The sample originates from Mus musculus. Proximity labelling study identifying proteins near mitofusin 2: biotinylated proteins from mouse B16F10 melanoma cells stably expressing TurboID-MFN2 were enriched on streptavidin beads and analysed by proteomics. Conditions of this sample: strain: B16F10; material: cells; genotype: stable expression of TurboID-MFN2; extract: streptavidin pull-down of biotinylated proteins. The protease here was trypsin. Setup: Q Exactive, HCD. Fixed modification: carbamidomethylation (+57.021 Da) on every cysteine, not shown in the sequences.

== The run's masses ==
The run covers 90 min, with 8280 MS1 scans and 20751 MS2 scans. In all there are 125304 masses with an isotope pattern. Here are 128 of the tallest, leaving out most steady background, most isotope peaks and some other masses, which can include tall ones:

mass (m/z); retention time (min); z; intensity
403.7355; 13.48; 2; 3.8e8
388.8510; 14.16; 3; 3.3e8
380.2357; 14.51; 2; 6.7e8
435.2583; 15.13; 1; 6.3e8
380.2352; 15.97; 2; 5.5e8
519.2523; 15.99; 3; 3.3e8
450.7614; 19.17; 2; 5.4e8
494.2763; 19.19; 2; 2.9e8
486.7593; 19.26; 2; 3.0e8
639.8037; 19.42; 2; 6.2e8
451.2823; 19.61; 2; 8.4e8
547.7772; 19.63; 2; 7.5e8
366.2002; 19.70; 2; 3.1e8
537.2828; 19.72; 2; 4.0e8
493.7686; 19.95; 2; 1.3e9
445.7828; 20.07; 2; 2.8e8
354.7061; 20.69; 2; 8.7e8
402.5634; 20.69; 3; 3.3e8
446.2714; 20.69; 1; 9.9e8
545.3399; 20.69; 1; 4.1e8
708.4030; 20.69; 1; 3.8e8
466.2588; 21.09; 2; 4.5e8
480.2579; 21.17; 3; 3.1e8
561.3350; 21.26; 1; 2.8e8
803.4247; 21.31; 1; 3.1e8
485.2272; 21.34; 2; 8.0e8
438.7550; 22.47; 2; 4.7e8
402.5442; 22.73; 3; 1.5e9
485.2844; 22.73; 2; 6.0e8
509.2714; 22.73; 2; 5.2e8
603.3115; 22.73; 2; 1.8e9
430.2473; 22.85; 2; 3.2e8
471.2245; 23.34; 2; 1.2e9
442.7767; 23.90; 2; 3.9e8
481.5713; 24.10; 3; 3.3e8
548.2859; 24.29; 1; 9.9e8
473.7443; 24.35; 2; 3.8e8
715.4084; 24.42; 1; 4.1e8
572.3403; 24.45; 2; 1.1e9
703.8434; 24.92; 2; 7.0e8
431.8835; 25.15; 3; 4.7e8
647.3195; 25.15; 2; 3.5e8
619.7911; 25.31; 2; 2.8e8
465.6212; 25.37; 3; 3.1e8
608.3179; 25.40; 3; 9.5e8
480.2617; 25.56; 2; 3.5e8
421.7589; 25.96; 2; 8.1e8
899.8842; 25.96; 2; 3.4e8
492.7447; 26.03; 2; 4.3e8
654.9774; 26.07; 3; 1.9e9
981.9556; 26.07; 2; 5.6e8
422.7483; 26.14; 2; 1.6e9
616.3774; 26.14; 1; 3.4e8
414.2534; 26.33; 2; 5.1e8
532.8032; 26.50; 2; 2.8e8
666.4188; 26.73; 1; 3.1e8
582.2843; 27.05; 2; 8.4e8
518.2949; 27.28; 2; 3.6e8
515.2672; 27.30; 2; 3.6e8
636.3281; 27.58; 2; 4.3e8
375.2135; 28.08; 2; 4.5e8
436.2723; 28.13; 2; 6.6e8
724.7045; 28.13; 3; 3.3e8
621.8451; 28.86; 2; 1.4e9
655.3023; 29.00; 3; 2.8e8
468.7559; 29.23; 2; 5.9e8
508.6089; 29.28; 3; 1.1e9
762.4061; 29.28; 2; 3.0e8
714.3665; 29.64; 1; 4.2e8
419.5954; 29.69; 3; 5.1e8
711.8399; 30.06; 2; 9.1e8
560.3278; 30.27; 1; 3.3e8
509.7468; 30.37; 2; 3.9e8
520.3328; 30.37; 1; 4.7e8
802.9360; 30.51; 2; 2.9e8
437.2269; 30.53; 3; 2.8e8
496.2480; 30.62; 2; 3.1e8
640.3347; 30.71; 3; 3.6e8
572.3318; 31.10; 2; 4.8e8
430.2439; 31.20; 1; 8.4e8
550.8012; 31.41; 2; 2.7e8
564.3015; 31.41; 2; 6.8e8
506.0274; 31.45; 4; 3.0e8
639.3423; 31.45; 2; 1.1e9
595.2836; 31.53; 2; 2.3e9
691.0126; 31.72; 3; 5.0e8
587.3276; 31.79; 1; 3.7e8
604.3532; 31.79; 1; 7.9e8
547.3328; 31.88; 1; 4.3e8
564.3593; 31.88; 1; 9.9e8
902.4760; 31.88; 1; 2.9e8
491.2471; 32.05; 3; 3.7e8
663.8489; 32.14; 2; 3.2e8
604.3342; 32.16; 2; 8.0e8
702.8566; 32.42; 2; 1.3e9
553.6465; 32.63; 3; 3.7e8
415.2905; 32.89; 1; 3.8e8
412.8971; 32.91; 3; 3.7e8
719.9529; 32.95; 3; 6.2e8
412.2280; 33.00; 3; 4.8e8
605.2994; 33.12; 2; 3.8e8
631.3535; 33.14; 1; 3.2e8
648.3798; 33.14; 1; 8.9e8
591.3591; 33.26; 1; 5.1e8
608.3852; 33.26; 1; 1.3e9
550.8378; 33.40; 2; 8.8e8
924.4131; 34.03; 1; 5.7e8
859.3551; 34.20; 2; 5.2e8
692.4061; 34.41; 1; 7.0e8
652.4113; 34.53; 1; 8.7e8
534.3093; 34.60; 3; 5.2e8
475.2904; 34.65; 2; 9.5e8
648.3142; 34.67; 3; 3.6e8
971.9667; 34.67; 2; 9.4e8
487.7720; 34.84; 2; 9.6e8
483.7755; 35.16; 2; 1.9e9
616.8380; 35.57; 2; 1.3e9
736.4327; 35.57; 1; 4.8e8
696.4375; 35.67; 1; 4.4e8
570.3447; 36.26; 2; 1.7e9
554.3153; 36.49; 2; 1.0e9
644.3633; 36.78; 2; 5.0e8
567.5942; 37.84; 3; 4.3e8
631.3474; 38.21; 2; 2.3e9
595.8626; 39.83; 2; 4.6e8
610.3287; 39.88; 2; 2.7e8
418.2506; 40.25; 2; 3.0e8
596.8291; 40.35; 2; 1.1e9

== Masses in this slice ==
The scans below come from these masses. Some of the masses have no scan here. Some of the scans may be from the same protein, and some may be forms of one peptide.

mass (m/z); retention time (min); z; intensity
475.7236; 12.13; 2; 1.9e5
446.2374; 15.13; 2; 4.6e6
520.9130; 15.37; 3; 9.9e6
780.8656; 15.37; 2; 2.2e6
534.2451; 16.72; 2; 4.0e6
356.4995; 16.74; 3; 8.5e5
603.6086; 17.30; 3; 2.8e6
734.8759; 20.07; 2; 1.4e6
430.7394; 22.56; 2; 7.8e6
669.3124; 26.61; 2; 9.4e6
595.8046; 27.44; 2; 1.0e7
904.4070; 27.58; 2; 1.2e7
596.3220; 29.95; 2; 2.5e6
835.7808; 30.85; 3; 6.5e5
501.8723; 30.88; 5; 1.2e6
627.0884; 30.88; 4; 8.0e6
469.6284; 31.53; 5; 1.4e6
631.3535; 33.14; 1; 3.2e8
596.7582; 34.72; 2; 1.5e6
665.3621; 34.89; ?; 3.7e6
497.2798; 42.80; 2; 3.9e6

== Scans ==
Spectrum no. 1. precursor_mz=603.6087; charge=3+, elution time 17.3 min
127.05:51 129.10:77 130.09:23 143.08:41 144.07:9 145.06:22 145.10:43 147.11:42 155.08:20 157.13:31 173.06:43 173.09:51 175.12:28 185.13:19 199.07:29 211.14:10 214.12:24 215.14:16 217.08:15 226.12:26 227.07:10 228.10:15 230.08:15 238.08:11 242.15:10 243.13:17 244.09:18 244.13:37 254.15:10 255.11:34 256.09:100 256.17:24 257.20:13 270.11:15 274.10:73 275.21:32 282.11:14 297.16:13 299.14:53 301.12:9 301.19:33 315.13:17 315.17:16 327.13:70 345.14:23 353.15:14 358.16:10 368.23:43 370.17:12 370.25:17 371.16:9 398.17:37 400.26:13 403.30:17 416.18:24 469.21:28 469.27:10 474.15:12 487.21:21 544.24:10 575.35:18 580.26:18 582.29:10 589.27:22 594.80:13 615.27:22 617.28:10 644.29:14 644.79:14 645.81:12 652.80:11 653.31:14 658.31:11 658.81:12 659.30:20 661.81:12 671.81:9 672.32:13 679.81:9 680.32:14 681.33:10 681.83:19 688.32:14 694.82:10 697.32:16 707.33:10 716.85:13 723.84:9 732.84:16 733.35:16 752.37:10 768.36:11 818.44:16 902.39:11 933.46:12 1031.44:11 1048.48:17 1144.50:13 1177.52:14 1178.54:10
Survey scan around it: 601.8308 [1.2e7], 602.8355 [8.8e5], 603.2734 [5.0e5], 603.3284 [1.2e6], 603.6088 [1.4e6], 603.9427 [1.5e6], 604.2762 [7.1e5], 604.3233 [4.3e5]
Top hit: TIADSEEEDSPLSDTAK selected as M+1 (0.65)
From: HAUS augmin-like complex, subunit 6 (Haus6, Q6NV99), if the peptide is right
Ions assigned: 129.10: y(1)-H2O | 130.09: y(1)-NH3 | 147.11: y(1) | 215.14: b(2) | 301.19: y(3)-H2O | 617.28: b(6) | 818.44: y(8) | 933.46: y(9)

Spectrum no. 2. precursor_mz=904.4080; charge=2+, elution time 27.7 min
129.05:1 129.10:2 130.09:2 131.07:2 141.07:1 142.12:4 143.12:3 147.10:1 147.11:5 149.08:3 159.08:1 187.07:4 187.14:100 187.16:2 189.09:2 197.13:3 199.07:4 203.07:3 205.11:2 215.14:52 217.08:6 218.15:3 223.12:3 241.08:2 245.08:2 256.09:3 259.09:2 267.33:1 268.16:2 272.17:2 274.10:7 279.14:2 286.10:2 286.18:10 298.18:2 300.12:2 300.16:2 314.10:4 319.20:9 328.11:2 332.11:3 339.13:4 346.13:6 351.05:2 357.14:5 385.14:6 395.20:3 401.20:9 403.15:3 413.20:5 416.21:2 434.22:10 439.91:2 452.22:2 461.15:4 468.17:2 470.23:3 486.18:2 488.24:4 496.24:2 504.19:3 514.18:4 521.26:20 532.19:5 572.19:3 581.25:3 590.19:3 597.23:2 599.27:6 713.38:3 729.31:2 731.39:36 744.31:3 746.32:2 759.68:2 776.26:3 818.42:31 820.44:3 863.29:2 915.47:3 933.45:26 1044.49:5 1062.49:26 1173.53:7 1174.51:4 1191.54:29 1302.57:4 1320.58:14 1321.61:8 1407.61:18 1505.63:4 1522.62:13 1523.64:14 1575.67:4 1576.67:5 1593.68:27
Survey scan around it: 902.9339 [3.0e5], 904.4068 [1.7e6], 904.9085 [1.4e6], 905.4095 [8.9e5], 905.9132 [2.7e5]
Top hit: TIADSEEEDSPLSDTAK (0.99)
From: HAUS augmin-like complex, subunit 6 (Haus6, Q6NV99)
Ions assigned: 129.10: y(1)-H2O | 130.09: y(1)-NH3 | 147.11: y(1) | 159.08: internal AD-CO | 187.07: internal AD | 187.14: a(2) | 189.09: internal SE-CO | 197.13: b(2)-H2O | 199.07: internal SE-H2O | 203.07: internal DS | 215.14: b(2) | 217.08: internal SE | 218.15: y(2) | 241.08: internal EE-H2O | 245.08: internal ED | 256.09: internal ADS-H2O | 259.09: internal EE | 268.16: b(3)-H2O | 274.10: internal ADS | 286.18: b(3) | 298.18: internal SPL | 300.16: internal IAD | 314.10: internal DSE-H2O | 319.20: y(3) | 328.11: internal SEE-H2O | 332.11: internal DSE | 346.13: internal SEE | 401.20: b(4) | 403.15: internal ADSE | 413.20: internal DSPL | 416.21: y(4)-H2O | 434.22: y(4) | 461.15: internal DSEE | 470.23: b(5)-H2O | 488.24: b(5) | 521.26: y(5) | 599.27: b(6)-H2O | 713.38: y(7)-H2O | 731.39: y(7) | 746.32: b(7) | 818.42: y(8) | 933.45: y(9) | 1044.49: y(10)-H2O | 1062.49: y(10) | 1173.53: y(11)-H2O | 1174.51: y(11)-NH3 | 1191.54: y(11) | 1302.57: y(12)-H2O | 1320.58: y(12) | 1407.61: y(13) | 1575.67: y(15)-H2O | 1576.67: y(15)-H2O M+1 | 1593.68: y(15)

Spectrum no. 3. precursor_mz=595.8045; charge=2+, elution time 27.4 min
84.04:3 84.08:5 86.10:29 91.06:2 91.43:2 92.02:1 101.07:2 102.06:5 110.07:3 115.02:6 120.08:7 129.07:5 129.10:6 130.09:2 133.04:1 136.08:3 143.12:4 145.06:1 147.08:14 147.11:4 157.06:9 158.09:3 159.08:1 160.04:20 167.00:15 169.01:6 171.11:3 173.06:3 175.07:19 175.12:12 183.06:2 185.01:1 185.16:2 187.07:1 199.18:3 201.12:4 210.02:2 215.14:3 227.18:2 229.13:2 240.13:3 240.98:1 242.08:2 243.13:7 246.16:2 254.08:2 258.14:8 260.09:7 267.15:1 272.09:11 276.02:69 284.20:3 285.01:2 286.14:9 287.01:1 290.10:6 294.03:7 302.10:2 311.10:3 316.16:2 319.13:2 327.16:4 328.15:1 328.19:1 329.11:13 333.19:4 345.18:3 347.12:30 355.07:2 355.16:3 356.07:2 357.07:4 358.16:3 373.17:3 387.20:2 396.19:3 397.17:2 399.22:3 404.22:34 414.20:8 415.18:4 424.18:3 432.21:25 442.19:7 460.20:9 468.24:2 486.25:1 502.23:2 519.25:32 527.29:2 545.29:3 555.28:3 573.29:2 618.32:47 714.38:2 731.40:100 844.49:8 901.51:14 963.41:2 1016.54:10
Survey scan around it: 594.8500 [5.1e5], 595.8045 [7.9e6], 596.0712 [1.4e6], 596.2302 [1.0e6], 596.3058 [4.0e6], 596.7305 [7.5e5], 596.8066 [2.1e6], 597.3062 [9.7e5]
Top hit: SSDGILVDASAR (0.99)
From: HAUS augmin-like complex, subunit 6 (Haus6, Q6NV99)
Ions assigned: 86.10: Imm-L/I | 143.12: internal GI-CO | 145.06: internal DG-CO | 147.08: a(2) | 157.06: b(2)-H2O | 158.09: y(1)-NH3 | 159.08: internal AS | 171.11: internal GI | 173.06: internal DG | 175.07: b(2) | 175.12: y(1) | 187.07: internal DA | 199.18: internal IL-CO | 227.18: internal IL | 229.13: y(2)-NH3 | 242.08: internal SDG-H2O | 246.16: y(2) | 260.09: internal SDG | 272.09: b(3)-H2O | 284.20: internal GIL | 286.14: internal DGI | 290.10: b(3) | 316.16: y(3)-NH3 | 319.13: a(4) | 328.19: internal LVD | 329.11: b(4)-H2O | 333.19: y(3) | 347.12: b(4) | 373.17: internal SDGI | 387.20: y(4)-NH3 | 399.22: internal DGIL | 404.22: y(4) | 432.21: a(5) | 442.19: b(5)-H2O | 460.20: b(5) | 502.23: y(5)-NH3 | 519.25: y(5) | 545.29: a(6) | 555.28: b(6)-H2O | 573.29: b(6) | 618.32: y(6) | 714.38: y(7)-NH3 | 731.40: y(7) | 844.49: y(8) | 901.51: y(9) | 1016.54: y(10)

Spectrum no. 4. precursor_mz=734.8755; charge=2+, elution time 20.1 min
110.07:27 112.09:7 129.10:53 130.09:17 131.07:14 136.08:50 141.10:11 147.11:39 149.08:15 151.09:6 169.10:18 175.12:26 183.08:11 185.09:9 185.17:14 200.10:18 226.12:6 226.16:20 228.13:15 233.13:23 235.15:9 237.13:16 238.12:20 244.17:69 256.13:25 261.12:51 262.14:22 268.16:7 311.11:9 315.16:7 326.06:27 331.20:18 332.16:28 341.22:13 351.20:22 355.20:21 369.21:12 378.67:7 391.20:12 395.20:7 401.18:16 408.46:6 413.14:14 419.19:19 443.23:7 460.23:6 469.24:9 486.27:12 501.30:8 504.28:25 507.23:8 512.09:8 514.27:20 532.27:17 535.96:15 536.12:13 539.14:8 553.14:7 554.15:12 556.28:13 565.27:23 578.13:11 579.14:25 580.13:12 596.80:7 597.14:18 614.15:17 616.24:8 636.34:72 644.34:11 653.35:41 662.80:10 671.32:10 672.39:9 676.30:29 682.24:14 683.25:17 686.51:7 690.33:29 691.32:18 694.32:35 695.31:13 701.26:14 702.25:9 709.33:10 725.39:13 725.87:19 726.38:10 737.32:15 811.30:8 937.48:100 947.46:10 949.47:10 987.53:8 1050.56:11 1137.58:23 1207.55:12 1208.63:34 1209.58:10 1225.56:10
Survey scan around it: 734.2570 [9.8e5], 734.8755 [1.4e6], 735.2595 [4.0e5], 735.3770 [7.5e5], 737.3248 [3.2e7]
Top hit: YPASLPDSHKEPK (0.99)
From: HAUS augmin-like complex, subunit 6 (Haus6, Q6NV99)
Ions assigned: 110.07: Imm-H | 129.10: y(1)-H2O | 130.09: y(1)-NH3 | 136.08: Imm-Y | 147.11: y(1) | 226.16: y(2)-H2O | 233.13: a(2) | 238.12: internal PAS-H2O | 244.17: y(2) | 256.13: internal PAS | 261.12: b(2) | 332.16: b(3) | 355.20: y(3)-H2O | 369.21: internal PASL | 391.20: a(4) | 395.20: internal HKE | 401.18: b(4)-H2O | 419.19: b(4) | 460.23: y(8)-H2O^2 | 469.24: y(8)^2 | 501.30: y(4) | 504.28: a(5) | 514.27: b(5)-H2O | 532.27: b(5) | 565.27: internal PDSHK | 644.34: y(12)-H2O^2 | 653.35: y(12)^2 | 725.39: y(6) | 725.87: precursor-H2O^2 | 937.48: y(8) | 1050.56: y(9) | 1137.58: y(10) | 1208.63: y(11)

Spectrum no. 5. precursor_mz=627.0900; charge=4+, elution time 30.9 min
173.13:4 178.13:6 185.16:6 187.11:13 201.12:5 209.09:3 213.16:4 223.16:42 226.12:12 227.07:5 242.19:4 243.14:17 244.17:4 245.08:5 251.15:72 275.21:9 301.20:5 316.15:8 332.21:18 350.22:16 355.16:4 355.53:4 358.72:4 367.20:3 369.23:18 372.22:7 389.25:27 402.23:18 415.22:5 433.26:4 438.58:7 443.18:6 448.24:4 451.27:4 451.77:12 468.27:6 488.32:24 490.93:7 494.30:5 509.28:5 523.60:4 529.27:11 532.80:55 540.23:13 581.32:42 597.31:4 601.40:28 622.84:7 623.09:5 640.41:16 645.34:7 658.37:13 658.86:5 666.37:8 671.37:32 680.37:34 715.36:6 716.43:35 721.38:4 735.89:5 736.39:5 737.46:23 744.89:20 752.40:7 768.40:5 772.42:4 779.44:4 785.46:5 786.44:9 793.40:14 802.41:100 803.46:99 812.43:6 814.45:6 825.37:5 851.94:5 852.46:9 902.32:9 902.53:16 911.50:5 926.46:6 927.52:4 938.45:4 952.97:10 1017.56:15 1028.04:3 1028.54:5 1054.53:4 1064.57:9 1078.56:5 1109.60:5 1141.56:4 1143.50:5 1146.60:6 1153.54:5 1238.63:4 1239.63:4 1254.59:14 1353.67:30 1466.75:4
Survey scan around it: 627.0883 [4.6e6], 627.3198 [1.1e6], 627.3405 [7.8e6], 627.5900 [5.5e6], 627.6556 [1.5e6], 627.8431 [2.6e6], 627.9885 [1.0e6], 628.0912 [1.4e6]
Top hit: HLVTSQIREPPTEDVSDLVNKK (0.99)
From: HAUS augmin-like complex, subunit 6 (Haus6, Q6NV99)
Ions assigned: 173.13: internal VT-CO | 185.16: internal LV-CO | 187.11: internal VS | 201.12: internal VT | 213.16: internal LV | 223.16: a(2) | 227.07: internal ED-H2O | 243.14: internal NK | 245.08: internal ED | 251.15: b(2) | 275.21: y(2) | 301.20: y(5)^2 | 316.15: internal SDL | 332.21: b(3)-H2O | 350.22: b(3) | 355.53: b(9)^3 | 358.72: y(6)^2 | 372.22: y(3)-NH3 | 389.25: y(3) | 402.23: y(7)^2 | 415.22: internal VSDL | 433.26: b(4)-H2O | 443.18: internal PTED | 451.27: b(4) | 451.77: y(8)^2 | 468.27: b(8)^2 | 488.32: y(4) | 509.28: y(9)^2 | 532.80: b(9)^2 | 540.23: internal PPTED | 581.32: b(10)^2 | 597.31: b(16)^3 | 601.40: y(5) | 671.37: b(12)-H2O^2 | 680.37: b(12)^2 | 716.43: y(6) | 721.38: y(13)^2 | 735.89: b(13)-H2O^2 | 736.39: b(13)-H2O^2 M+1 | 744.89: b(13)^2 | 752.40: y(20)^3 | 779.44: b(7) | 785.46: y(7)-H2O | 786.44: y(7)-NH3 | 793.40: b(14)-H2O^2 | 802.41: b(14)^2 | 803.46: y(7) | 851.94: b(15)^2 | 902.53: y(8) | 952.97: b(17)^2 | 1017.56: y(9) | 1028.04: y(18)^2 | 1028.54: y(18)^2 M+1 | 1078.56: y(19)^2 | 1146.60: y(10)

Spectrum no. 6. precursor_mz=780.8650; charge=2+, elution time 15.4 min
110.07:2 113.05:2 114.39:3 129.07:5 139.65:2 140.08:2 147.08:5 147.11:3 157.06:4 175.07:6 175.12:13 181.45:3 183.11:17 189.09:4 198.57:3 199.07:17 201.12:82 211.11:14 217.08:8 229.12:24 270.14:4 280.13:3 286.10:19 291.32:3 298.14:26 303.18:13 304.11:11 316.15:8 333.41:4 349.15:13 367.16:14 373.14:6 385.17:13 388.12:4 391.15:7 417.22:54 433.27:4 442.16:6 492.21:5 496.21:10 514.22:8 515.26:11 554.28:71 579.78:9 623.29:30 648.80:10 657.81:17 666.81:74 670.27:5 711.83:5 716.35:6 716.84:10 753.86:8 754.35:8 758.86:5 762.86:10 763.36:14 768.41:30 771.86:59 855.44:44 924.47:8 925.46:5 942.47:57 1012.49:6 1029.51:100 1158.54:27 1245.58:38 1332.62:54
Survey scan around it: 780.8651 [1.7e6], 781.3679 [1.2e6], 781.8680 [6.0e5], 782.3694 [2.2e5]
Top hit: EVSSESSSTLHNQR (0.99)
From: HAUS augmin-like complex, subunit 6 (Haus6, Q6NV99)
Ions assigned: 110.07: Imm-H | 147.08: internal SS-CO | 157.06: internal SS-H2O | 175.07: internal SS | 175.12: y(1) | 189.09: internal ST | 199.07: internal SE-H2O | 201.12: a(2) | 211.11: b(2)-H2O | 217.08: internal SE | 229.12: b(2) | 286.10: internal SSE-H2O | 298.14: b(3)-H2O | 303.18: y(2) | 304.11: internal SSE | 316.15: b(3) | 385.17: b(4)-H2O | 391.15: internal SSES | 417.22: y(3) | 514.22: b(5)-H2O | 515.26: y(9)^2 | 554.28: y(4) | 579.78: y(10)^2 | 623.29: y(11)^2 | 657.81: y(12)-H2O^2 | 666.81: y(12)^2 | 716.35: y(13)^2 | 768.41: y(6) | 771.86: precursor-H2O^2 | 855.44: y(7) | 924.47: y(8)-H2O | 925.46: y(8)-NH3 | 942.47: y(8) | 1012.49: y(9)-NH3 | 1029.51: y(9) | 1158.54: y(10) | 1245.58: y(11) | 1332.62: y(12)

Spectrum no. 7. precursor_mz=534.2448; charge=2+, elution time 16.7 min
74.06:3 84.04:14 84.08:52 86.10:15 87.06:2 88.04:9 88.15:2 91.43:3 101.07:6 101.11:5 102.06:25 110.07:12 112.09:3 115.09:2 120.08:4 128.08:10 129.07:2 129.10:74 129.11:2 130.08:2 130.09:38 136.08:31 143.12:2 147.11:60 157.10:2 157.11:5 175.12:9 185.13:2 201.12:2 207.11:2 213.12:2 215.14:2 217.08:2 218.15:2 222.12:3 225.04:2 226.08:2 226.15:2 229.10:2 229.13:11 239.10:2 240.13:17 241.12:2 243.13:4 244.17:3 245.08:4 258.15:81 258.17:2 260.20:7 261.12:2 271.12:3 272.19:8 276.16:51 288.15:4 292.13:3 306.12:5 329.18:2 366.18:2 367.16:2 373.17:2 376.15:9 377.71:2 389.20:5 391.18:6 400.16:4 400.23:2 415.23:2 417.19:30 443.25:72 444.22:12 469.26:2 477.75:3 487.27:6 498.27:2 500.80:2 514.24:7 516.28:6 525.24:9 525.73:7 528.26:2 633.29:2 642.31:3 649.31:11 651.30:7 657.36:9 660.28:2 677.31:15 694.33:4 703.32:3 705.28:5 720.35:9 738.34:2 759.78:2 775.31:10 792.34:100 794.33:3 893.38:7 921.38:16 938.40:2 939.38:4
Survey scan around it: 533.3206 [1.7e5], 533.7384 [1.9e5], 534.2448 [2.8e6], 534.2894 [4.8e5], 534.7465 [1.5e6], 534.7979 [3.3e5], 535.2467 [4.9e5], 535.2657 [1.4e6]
Top hit: RMEPYDEK (0.99)
From: HAUS augmin-like complex, subunit 6 (Haus6, Q6NV99)
Ions assigned: 84.04: Imm-E-H2O | 84.08: Imm-K-NH3 | 88.04: Imm-D | 101.11: Imm-K | 102.06: Imm-E | 112.09: Imm-R-NH3 | 129.10: y(1)-H2O | 129.11: a(1) | 130.09: y(1)-NH3 | 136.08: Imm-Y | 147.11: y(1) | 217.08: internal DE-CO | 245.08: internal DE | 258.15: y(2)-H2O | 261.12: internal PY | 271.12: b(2)-NH3 | 276.16: y(2) | 288.15: b(2) | 373.17: y(3)-H2O | 376.15: internal PYD | 389.20: a(3) | 391.18: y(3) | 400.16: b(3)-NH3 | 417.19: b(3) | 514.24: b(4) | 525.24: precursor-H2O^2 | 525.73: precursor-NH3^2 | 633.29: y(5)-H2O | 649.31: a(5) | 651.30: y(5) | 660.28: b(5)-NH3 | 677.31: b(5) | 775.31: b(6)-NH3 | 792.34: b(6) | 893.38: y(7)-H2O | 921.38: b(7)

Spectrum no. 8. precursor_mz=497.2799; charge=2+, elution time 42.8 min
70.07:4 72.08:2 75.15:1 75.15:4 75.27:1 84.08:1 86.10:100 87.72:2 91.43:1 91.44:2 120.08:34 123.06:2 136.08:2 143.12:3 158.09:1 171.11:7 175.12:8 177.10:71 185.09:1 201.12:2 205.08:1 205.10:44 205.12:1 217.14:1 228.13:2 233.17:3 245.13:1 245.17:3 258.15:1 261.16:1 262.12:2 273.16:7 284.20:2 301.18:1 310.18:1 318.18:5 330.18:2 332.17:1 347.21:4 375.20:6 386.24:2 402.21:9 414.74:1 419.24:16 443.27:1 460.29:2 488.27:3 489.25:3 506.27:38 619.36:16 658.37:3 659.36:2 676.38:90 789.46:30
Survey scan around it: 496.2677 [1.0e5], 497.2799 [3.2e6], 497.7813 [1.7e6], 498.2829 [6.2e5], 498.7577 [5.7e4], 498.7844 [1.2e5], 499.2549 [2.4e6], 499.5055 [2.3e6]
Top hit: GFLGLSPFR (0.99)
From: HAUS augmin-like complex, subunit 6 (Haus6, Q6NV99)
Ions assigned: 70.07: Imm-P | 86.10: Imm-L/I | 120.08: Imm-F | 143.12: internal LG-CO | 158.09: y(1)-NH3 | 171.11: internal LG | 175.12: y(1) | 177.10: a(2) | 185.09: internal SP | 201.12: internal LS | 205.10: b(2) | 233.17: internal FL-CO | 245.13: y(4)-NH3^2 | 258.15: internal GLS | 261.16: internal FL | 284.20: internal LGL | 301.18: y(5)-H2O^2 | 310.18: y(5)^2 | 318.18: b(3) | 330.18: y(6)-NH3^2 | 347.21: a(4) | 375.20: b(4) | 402.21: y(3)-NH3 | 419.24: y(3) | 488.27: precursor-H2O^2 | 489.25: y(4)-NH3 | 506.27: y(4) | 619.36: y(5) | 658.37: y(6)-H2O | 659.36: y(6)-NH3 | 676.38: y(6) | 789.46: y(7)

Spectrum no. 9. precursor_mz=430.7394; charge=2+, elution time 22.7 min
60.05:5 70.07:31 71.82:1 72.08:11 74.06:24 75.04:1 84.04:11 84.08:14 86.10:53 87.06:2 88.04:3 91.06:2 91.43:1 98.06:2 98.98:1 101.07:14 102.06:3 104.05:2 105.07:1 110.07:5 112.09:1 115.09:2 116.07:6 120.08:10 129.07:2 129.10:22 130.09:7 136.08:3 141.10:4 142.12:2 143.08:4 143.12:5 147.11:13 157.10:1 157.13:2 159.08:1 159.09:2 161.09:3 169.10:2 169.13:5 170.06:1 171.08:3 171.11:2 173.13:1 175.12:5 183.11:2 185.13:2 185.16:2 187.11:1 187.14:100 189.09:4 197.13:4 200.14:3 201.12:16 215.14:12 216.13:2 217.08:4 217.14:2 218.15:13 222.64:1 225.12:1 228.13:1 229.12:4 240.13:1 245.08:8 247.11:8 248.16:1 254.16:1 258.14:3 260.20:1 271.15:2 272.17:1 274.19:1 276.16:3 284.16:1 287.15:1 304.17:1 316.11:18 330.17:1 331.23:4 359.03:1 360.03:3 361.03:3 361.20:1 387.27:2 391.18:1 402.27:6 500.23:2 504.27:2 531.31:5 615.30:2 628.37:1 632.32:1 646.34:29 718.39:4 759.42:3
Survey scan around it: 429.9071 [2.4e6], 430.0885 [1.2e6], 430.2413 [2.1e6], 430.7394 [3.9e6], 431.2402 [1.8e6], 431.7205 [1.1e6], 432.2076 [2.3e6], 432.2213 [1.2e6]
Top hit: TLDEALAK (0.99)
From: HAUS augmin-like complex, subunit 6 (Haus6, Q6NV99)
Ions assigned: 74.06: a(1) | 84.04: Imm-E-H2O | 84.08: Imm-K-NH3 | 86.10: Imm-L/I | 88.04: Imm-D | 102.06: Imm-E | 129.10: y(1)-H2O | 130.09: y(1)-NH3 | 147.11: y(1) | 157.13: internal AL-CO | 185.13: internal AL | 187.14: a(2) | 197.13: b(2)-H2O | 200.14: y(2)-H2O | 201.12: y(2)-NH3 | 215.14: b(2) | 217.08: internal DE-CO | 218.15: y(2) | 229.12: internal LD | 245.08: internal DE | 316.11: internal DEA | 330.17: b(3) | 331.23: y(3) | 402.27: y(4) | 531.31: y(5) | 646.34: y(6) | 759.42: y(7)

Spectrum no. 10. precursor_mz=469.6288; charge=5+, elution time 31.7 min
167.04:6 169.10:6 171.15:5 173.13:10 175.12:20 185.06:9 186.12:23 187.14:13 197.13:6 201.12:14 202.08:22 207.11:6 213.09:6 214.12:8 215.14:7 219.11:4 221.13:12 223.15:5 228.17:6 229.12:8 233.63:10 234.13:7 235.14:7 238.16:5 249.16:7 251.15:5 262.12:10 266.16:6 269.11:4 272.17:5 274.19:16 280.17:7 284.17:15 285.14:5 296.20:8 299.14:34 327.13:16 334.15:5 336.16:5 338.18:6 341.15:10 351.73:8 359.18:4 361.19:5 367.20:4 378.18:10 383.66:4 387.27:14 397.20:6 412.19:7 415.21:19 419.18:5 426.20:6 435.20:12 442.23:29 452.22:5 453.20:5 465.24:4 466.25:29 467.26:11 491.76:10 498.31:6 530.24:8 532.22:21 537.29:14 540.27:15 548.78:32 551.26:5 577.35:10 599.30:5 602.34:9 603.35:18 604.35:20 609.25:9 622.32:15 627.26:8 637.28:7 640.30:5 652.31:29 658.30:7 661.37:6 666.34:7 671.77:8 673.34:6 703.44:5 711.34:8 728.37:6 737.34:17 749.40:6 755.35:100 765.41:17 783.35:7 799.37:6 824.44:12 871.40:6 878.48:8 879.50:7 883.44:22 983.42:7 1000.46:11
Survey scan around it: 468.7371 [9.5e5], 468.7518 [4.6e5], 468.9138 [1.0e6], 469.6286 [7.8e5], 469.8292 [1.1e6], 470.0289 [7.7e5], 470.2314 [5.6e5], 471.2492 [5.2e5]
Top hit: SNNSLHFAETFNVKPQDMHK (0.99)
From: HAUS augmin-like complex, subunit 6 (Haus6, Q6NV99)
Ions assigned: 185.06: b(2)-NH3 | 202.08: b(2) | 266.16: y(2)-H2O | 284.17: y(2) | 338.18: internal SLH | 341.15: internal PQD | 378.18: y(6)^2 | 397.20: y(3)-H2O | 415.21: y(3) | 442.23: y(7)^2 | 452.22: y(19)^5 | 491.76: y(8)^2 | 530.24: y(4) | 540.27: y(9)-NH3^2 | 548.78: y(9)^2 | 551.26: b(10)^2 | 609.25: internal PQDMH | 622.32: y(10)^2 | 640.30: y(5)-H2O | 658.30: y(5) | 728.37: y(12)-H2O^2 | 737.34: y(6)-H2O | 755.35: y(6) | 783.35: b(7)-NH3 | 871.40: b(8) | 883.44: y(7) | 983.42: b(9)-NH3 | 1000.46: b(9)

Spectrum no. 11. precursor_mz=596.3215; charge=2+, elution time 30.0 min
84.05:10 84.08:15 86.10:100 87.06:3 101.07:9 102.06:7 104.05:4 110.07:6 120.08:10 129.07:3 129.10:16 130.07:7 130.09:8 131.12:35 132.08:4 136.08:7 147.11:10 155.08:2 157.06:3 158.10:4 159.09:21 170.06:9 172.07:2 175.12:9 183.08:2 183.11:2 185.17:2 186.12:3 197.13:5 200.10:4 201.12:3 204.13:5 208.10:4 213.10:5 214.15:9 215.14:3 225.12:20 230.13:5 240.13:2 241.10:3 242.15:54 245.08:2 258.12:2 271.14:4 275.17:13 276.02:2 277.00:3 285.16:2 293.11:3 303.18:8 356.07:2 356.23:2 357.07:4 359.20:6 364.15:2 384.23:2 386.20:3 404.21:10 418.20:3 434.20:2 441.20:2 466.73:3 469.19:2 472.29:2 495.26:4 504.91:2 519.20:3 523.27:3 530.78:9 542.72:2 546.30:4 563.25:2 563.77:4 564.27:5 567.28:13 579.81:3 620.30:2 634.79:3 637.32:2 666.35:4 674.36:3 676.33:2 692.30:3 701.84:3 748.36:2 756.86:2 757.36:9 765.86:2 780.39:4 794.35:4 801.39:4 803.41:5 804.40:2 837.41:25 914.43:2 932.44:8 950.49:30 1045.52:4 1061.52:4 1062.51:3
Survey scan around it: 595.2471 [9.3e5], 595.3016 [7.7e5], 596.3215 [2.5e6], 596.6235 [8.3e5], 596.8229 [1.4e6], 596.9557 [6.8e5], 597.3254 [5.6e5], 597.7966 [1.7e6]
Top hit: LQIGNVYEAGK (0.50); else LQLGNVYEAGK (0.50)
From: HAUS augmin-like complex, subunit 6 (Haus6, Q6NV99)
Ions assigned for the first candidate: 84.05: Imm-E-H2O | 84.08: Imm-K-NH3 | 86.10: Imm-L/I | 87.06: Imm-N | 101.07: Imm-Q | 102.06: Imm-E | 129.07: internal AG | 129.10: y(1)-H2O | 130.09: y(1)-NH3 | 136.08: Imm-Y | 147.11: y(1) | 172.07: internal GN | 186.12: y(2)-H2O | 204.13: y(2) | 214.15: a(2) | 225.12: b(2)-NH3 | 242.15: b(2) | 271.14: internal GNV | 275.17: y(3) | 285.16: internal IGN | 293.11: internal YE | 364.15: internal YEA | 384.23: internal IGNV | 386.20: y(4)-H2O | 404.21: y(4) | 434.20: internal GNVY | 530.78: y(10)-H2O^2 | 567.28: y(5) | 666.35: y(6) | 780.39: y(7) | 837.41: y(8) | 950.49: y(9) | 1061.52: y(10)-NH3

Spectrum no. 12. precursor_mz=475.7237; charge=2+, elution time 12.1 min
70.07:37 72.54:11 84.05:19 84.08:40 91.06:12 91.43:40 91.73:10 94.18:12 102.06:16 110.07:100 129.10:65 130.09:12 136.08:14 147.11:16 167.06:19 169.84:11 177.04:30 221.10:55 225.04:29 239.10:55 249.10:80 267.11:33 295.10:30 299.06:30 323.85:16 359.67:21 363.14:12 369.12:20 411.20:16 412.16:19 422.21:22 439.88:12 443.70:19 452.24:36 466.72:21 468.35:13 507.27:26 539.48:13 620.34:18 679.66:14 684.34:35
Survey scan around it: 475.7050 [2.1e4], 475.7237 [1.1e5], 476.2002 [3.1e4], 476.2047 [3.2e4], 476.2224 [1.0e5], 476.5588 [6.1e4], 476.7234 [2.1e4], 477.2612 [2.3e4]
Top hit: EHYVM[+15.9949]QK (0.95)
From: HAUS augmin-like complex, subunit 6 (Haus6, Q6NV99)
Ions assigned: 84.05: Imm-E-H2O | 84.08: Imm-K-NH3 | 102.06: a(1) | 110.07: Imm-H | 129.10: y(1)-H2O | 130.09: y(1)-NH3 | 136.08: Imm-Y | 147.11: y(1) | 249.10: b(2)-H2O | 267.11: b(2) | 411.20: y(6)^2 | 412.16: b(3)-H2O | 422.21: y(3) | 466.72: precursor-H2O^2 | 620.34: y(5)-CH4SO | 684.34: y(5)

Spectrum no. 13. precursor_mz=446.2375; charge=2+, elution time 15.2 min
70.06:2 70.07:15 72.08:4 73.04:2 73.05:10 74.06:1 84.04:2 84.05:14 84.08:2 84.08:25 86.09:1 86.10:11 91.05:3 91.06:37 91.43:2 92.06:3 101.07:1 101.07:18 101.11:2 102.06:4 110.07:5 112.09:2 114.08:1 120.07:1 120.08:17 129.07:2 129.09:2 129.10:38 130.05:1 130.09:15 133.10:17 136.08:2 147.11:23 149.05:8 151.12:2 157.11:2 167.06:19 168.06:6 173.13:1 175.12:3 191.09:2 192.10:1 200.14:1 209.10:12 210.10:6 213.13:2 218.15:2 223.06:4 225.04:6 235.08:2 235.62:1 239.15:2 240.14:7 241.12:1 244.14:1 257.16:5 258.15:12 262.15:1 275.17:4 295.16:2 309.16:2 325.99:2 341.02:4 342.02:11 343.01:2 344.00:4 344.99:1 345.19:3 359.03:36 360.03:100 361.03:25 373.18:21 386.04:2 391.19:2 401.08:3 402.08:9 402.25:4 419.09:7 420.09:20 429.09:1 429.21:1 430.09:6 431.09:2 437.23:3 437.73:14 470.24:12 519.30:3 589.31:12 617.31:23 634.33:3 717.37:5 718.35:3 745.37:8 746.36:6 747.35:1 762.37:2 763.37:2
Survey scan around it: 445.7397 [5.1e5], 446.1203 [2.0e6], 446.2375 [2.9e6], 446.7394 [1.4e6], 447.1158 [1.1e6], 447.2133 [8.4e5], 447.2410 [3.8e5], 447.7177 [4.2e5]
Top hit: RSEPFQK (0.98)
From: HAUS augmin-like complex, subunit 6 (Haus6, Q6NV99)
Ions assigned: 70.07: Imm-P | 101.07: Imm-Q | 101.11: Imm-K | 102.06: Imm-E | 112.09: Imm-R-NH3 | 120.08: Imm-F | 129.10: y(1)-H2O | 130.09: y(1)-NH3 | 147.11: y(1) | 235.62: b(4)^2 | 244.14: b(2) | 257.16: y(2)-H2O | 258.15: y(2)-NH3 | 275.17: y(2) | 309.16: b(5)^2 | 345.19: a(3) | 373.18: b(3) | 437.73: precursor-NH3^2 | 470.24: b(4) | 519.30: y(4) | 589.31: a(5) | 617.31: b(5) | 717.37: y(6)-H2O | 718.35: y(6)-NH3 | 745.37: b(6)

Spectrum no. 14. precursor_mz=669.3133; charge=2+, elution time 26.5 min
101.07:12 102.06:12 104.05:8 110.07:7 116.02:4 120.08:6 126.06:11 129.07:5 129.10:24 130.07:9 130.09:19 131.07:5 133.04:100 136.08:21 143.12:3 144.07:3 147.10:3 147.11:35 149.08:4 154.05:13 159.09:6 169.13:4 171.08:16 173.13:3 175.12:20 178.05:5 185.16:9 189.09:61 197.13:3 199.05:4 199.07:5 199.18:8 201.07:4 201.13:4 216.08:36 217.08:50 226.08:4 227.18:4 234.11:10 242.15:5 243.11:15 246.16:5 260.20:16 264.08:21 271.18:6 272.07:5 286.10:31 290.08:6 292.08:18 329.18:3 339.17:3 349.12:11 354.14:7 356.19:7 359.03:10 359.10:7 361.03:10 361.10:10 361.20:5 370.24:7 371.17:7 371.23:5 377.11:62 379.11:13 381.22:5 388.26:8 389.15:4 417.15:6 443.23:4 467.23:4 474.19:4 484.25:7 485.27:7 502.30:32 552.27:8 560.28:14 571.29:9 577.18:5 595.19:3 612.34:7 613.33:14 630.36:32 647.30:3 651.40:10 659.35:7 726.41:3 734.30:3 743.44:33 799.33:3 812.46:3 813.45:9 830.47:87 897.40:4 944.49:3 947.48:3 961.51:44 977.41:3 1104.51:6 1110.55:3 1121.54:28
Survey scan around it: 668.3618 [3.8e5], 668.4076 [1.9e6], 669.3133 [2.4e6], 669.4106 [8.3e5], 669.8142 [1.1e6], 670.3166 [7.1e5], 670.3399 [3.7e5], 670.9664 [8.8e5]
Top hit: SECMSLQNQIK (0.99)
From: HAUS augmin-like complex, subunit 6 (Haus6, Q6NV99)
Ions assigned: 101.07: Imm-Q | 102.06: Imm-E | 104.05: Imm-M | 129.10: y(1)-H2O | 130.09: y(1)-NH3 | 133.04: Imm-C(cam) | 147.11: y(1) | 173.13: internal SL-CO | 189.09: a(2) | 199.07: b(2)-H2O | 201.13: internal SL | 217.08: b(2) | 242.15: internal LQ | 243.11: internal QN | 260.20: y(2) | 264.08: internal CM-CO | 272.07: internal EC-H2O | 290.08: internal EC | 292.08: internal CM | 329.18: internal SLQ | 349.12: a(3) | 356.19: internal LQN | 359.10: b(3)-H2O | 361.10: internal CMS-H2O | 370.24: y(3)-H2O | 371.17: internal QNQ | 371.23: y(3)-NH3 | 377.11: b(3) | 379.11: internal CMS | 388.26: y(3) | 443.23: internal SLQN | 484.25: internal LQNQ | 485.27: y(4)-NH3 | 502.30: y(4) | 552.27: y(9)-H2O^2 | 577.18: b(5)-H2O | 595.19: b(5) | 613.33: y(5)-NH3 | 630.36: y(5) | 726.41: y(6)-NH3 | 743.44: y(6) | 812.46: y(7)-H2O | 813.45: y(7)-NH3 | 830.47: y(7) | 944.49: y(8)-NH3 | 961.51: y(8) | 1104.51: y(9)-NH3 | 1121.54: y(9)

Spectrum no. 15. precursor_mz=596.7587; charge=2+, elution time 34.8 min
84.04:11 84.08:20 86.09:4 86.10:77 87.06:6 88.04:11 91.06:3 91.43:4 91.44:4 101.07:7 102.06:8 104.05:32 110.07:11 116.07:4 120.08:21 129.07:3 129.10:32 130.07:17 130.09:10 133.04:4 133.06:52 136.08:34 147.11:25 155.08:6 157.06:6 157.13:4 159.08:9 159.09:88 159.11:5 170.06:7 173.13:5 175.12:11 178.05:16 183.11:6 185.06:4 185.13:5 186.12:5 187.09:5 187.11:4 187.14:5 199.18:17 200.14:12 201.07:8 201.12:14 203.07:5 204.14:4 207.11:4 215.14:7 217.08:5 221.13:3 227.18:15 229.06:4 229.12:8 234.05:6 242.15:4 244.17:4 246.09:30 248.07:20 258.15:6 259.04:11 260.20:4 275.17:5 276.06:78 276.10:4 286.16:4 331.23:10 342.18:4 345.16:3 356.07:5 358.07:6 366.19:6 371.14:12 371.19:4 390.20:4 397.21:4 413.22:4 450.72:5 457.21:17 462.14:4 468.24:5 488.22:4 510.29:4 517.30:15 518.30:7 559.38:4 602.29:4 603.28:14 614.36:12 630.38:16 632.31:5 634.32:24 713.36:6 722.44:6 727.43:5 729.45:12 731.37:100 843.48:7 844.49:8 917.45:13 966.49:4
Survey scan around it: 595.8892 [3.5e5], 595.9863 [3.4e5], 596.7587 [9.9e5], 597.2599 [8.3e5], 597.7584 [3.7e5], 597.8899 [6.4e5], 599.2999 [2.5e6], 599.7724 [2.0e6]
Top hit: DCWPPFDQK (0.99)
From: HAUS augmin-like complex, subunit 6 (Haus6, Q6NV99)
Ions assigned: 84.04: Imm-Q-NH3 | 84.08: Imm-K-NH3 | 88.04: a(1) | 101.07: Imm-Q | 120.08: Imm-F | 129.10: y(1)-H2O | 130.09: y(1)-NH3 | 133.04: Imm-C(cam) | 147.11: y(1) | 159.09: Imm-W | 248.07: a(2) | 258.15: y(2)-NH3 | 275.17: y(2) | 276.06: b(2) | 342.18: internal PPF | 366.19: y(6)^2 | 390.20: y(3) | 450.72: y(7)-NH3^2 | 457.21: internal PPFD | 462.14: b(3) | 488.22: internal PFDQ | 634.32: y(5) | 713.36: y(6)-H2O | 731.37: y(6) | 917.45: y(7)

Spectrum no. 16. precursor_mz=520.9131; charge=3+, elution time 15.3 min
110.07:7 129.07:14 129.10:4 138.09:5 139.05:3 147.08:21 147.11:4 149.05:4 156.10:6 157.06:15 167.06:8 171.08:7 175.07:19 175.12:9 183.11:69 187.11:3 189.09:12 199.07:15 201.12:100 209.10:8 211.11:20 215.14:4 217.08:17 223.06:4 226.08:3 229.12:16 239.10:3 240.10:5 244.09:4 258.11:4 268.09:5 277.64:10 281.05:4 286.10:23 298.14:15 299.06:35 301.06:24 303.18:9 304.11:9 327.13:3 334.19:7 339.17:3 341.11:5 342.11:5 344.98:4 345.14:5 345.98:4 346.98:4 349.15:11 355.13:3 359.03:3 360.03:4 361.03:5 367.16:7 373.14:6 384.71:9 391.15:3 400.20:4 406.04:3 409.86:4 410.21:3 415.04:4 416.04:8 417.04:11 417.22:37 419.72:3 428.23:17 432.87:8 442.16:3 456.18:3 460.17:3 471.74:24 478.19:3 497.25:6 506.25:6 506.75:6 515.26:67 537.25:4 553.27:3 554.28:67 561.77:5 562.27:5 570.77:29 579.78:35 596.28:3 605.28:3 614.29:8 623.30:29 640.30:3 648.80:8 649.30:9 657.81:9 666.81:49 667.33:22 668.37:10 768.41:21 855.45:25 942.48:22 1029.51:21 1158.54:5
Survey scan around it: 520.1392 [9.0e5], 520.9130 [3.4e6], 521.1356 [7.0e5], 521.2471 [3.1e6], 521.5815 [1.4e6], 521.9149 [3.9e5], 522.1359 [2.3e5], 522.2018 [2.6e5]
The same neutral mass as scan 6, at another charge and at about the same time. Recurring here: that scan's y(6), y(7), y(8), y(9), y(9)^2, y(10)^2, y(11)^2 and y(12)^2.
Top hit: EVSSESSSTLHNQR (0.99)
From: HAUS augmin-like complex, subunit 6 (Haus6, Q6NV99)
Ions assigned: 110.07: Imm-H | 147.08: internal SS-CO | 157.06: internal SS-H2O | 171.08: internal ST-H2O | 175.07: internal SS | 175.12: y(1) | 187.11: internal VS | 189.09: internal ST | 199.07: internal SE-H2O | 201.12: a(2) | 211.11: b(2)-H2O | 215.14: internal TL | 217.08: internal SE | 229.12: b(2) | 277.64: y(4)^2 | 286.10: internal SSE-H2O | 298.14: b(3)-H2O | 303.18: y(2) | 304.11: internal SSE | 334.19: y(5)^2 | 384.71: y(6)^2 | 391.15: internal SSES | 400.20: y(3)-NH3 | 417.22: y(3) | 428.23: y(7)^2 | 471.74: y(8)^2 | 506.25: y(9)-H2O^2 | 506.75: y(9)-H2O^2 M+1 | 515.26: y(9)^2 | 537.25: y(4)-NH3 | 554.28: y(4) | 570.77: y(10)-H2O^2 | 579.78: y(10)^2 | 614.29: y(11)-H2O^2 | 623.30: y(11)^2 | 657.81: y(12)-H2O^2 | 666.81: y(12)^2 | 768.41: y(6) | 855.45: y(7) | 942.48: y(8) | 1029.51: y(9)

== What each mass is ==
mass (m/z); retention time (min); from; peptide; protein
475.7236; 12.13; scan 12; EHYVM[+15.9949]QK; Haus6
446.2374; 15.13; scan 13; RSEPFQK; Haus6
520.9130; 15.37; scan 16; EVSSESSSTLHNQR; Haus6
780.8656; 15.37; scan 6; EVSSESSSTLHNQR; Haus6
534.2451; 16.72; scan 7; RMEPYDEK; Haus6
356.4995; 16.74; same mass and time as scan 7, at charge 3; RMEPYDEK; Haus6
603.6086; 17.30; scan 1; TIADSEEEDSPLSDTAK selected as M+1 (uncertain); Haus6, if the peptide is right
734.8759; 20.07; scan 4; YPASLPDSHKEPK; Haus6
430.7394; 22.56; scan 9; TLDEALAK; Haus6
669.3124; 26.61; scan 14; SECMSLQNQIK; Haus6
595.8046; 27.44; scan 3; SSDGILVDASAR; Haus6
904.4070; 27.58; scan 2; TIADSEEEDSPLSDTAK; Haus6
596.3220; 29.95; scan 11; LQIGNVYEAGK (I or L uncertain); Haus6
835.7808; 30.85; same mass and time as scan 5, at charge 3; HLVTSQIREPPTEDVSDLVNKK; Haus6
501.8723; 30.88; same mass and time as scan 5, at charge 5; HLVTSQIREPPTEDVSDLVNKK; Haus6
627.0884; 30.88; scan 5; HLVTSQIREPPTEDVSDLVNKK; Haus6
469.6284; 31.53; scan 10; SNNSLHFAETFNVKPQDMHK; Haus6
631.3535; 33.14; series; probably an ethoxylated polymer, in a series 44.026 Da apart in neutral mass; -
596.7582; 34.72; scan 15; DCWPPFDQK; Haus6
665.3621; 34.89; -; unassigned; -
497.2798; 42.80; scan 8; GFLGLSPFR; Haus6

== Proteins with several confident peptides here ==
- Scans 2, 3, 4, 5, 6, 7, 8, 9, 10, 11, 12, 13, 14, 15 and 16: 14 peptides of HAUS augmin-like complex, subunit 6 (Haus6, Q6NV99). These scans cover residues 64-71, 76-84, 144-163, 182-188, 205-223, 290-300, 381-389, 425-437, 496-512, 527-533, 605-630 and 663-684 of its 933 residues. Scan 1 may belong here too.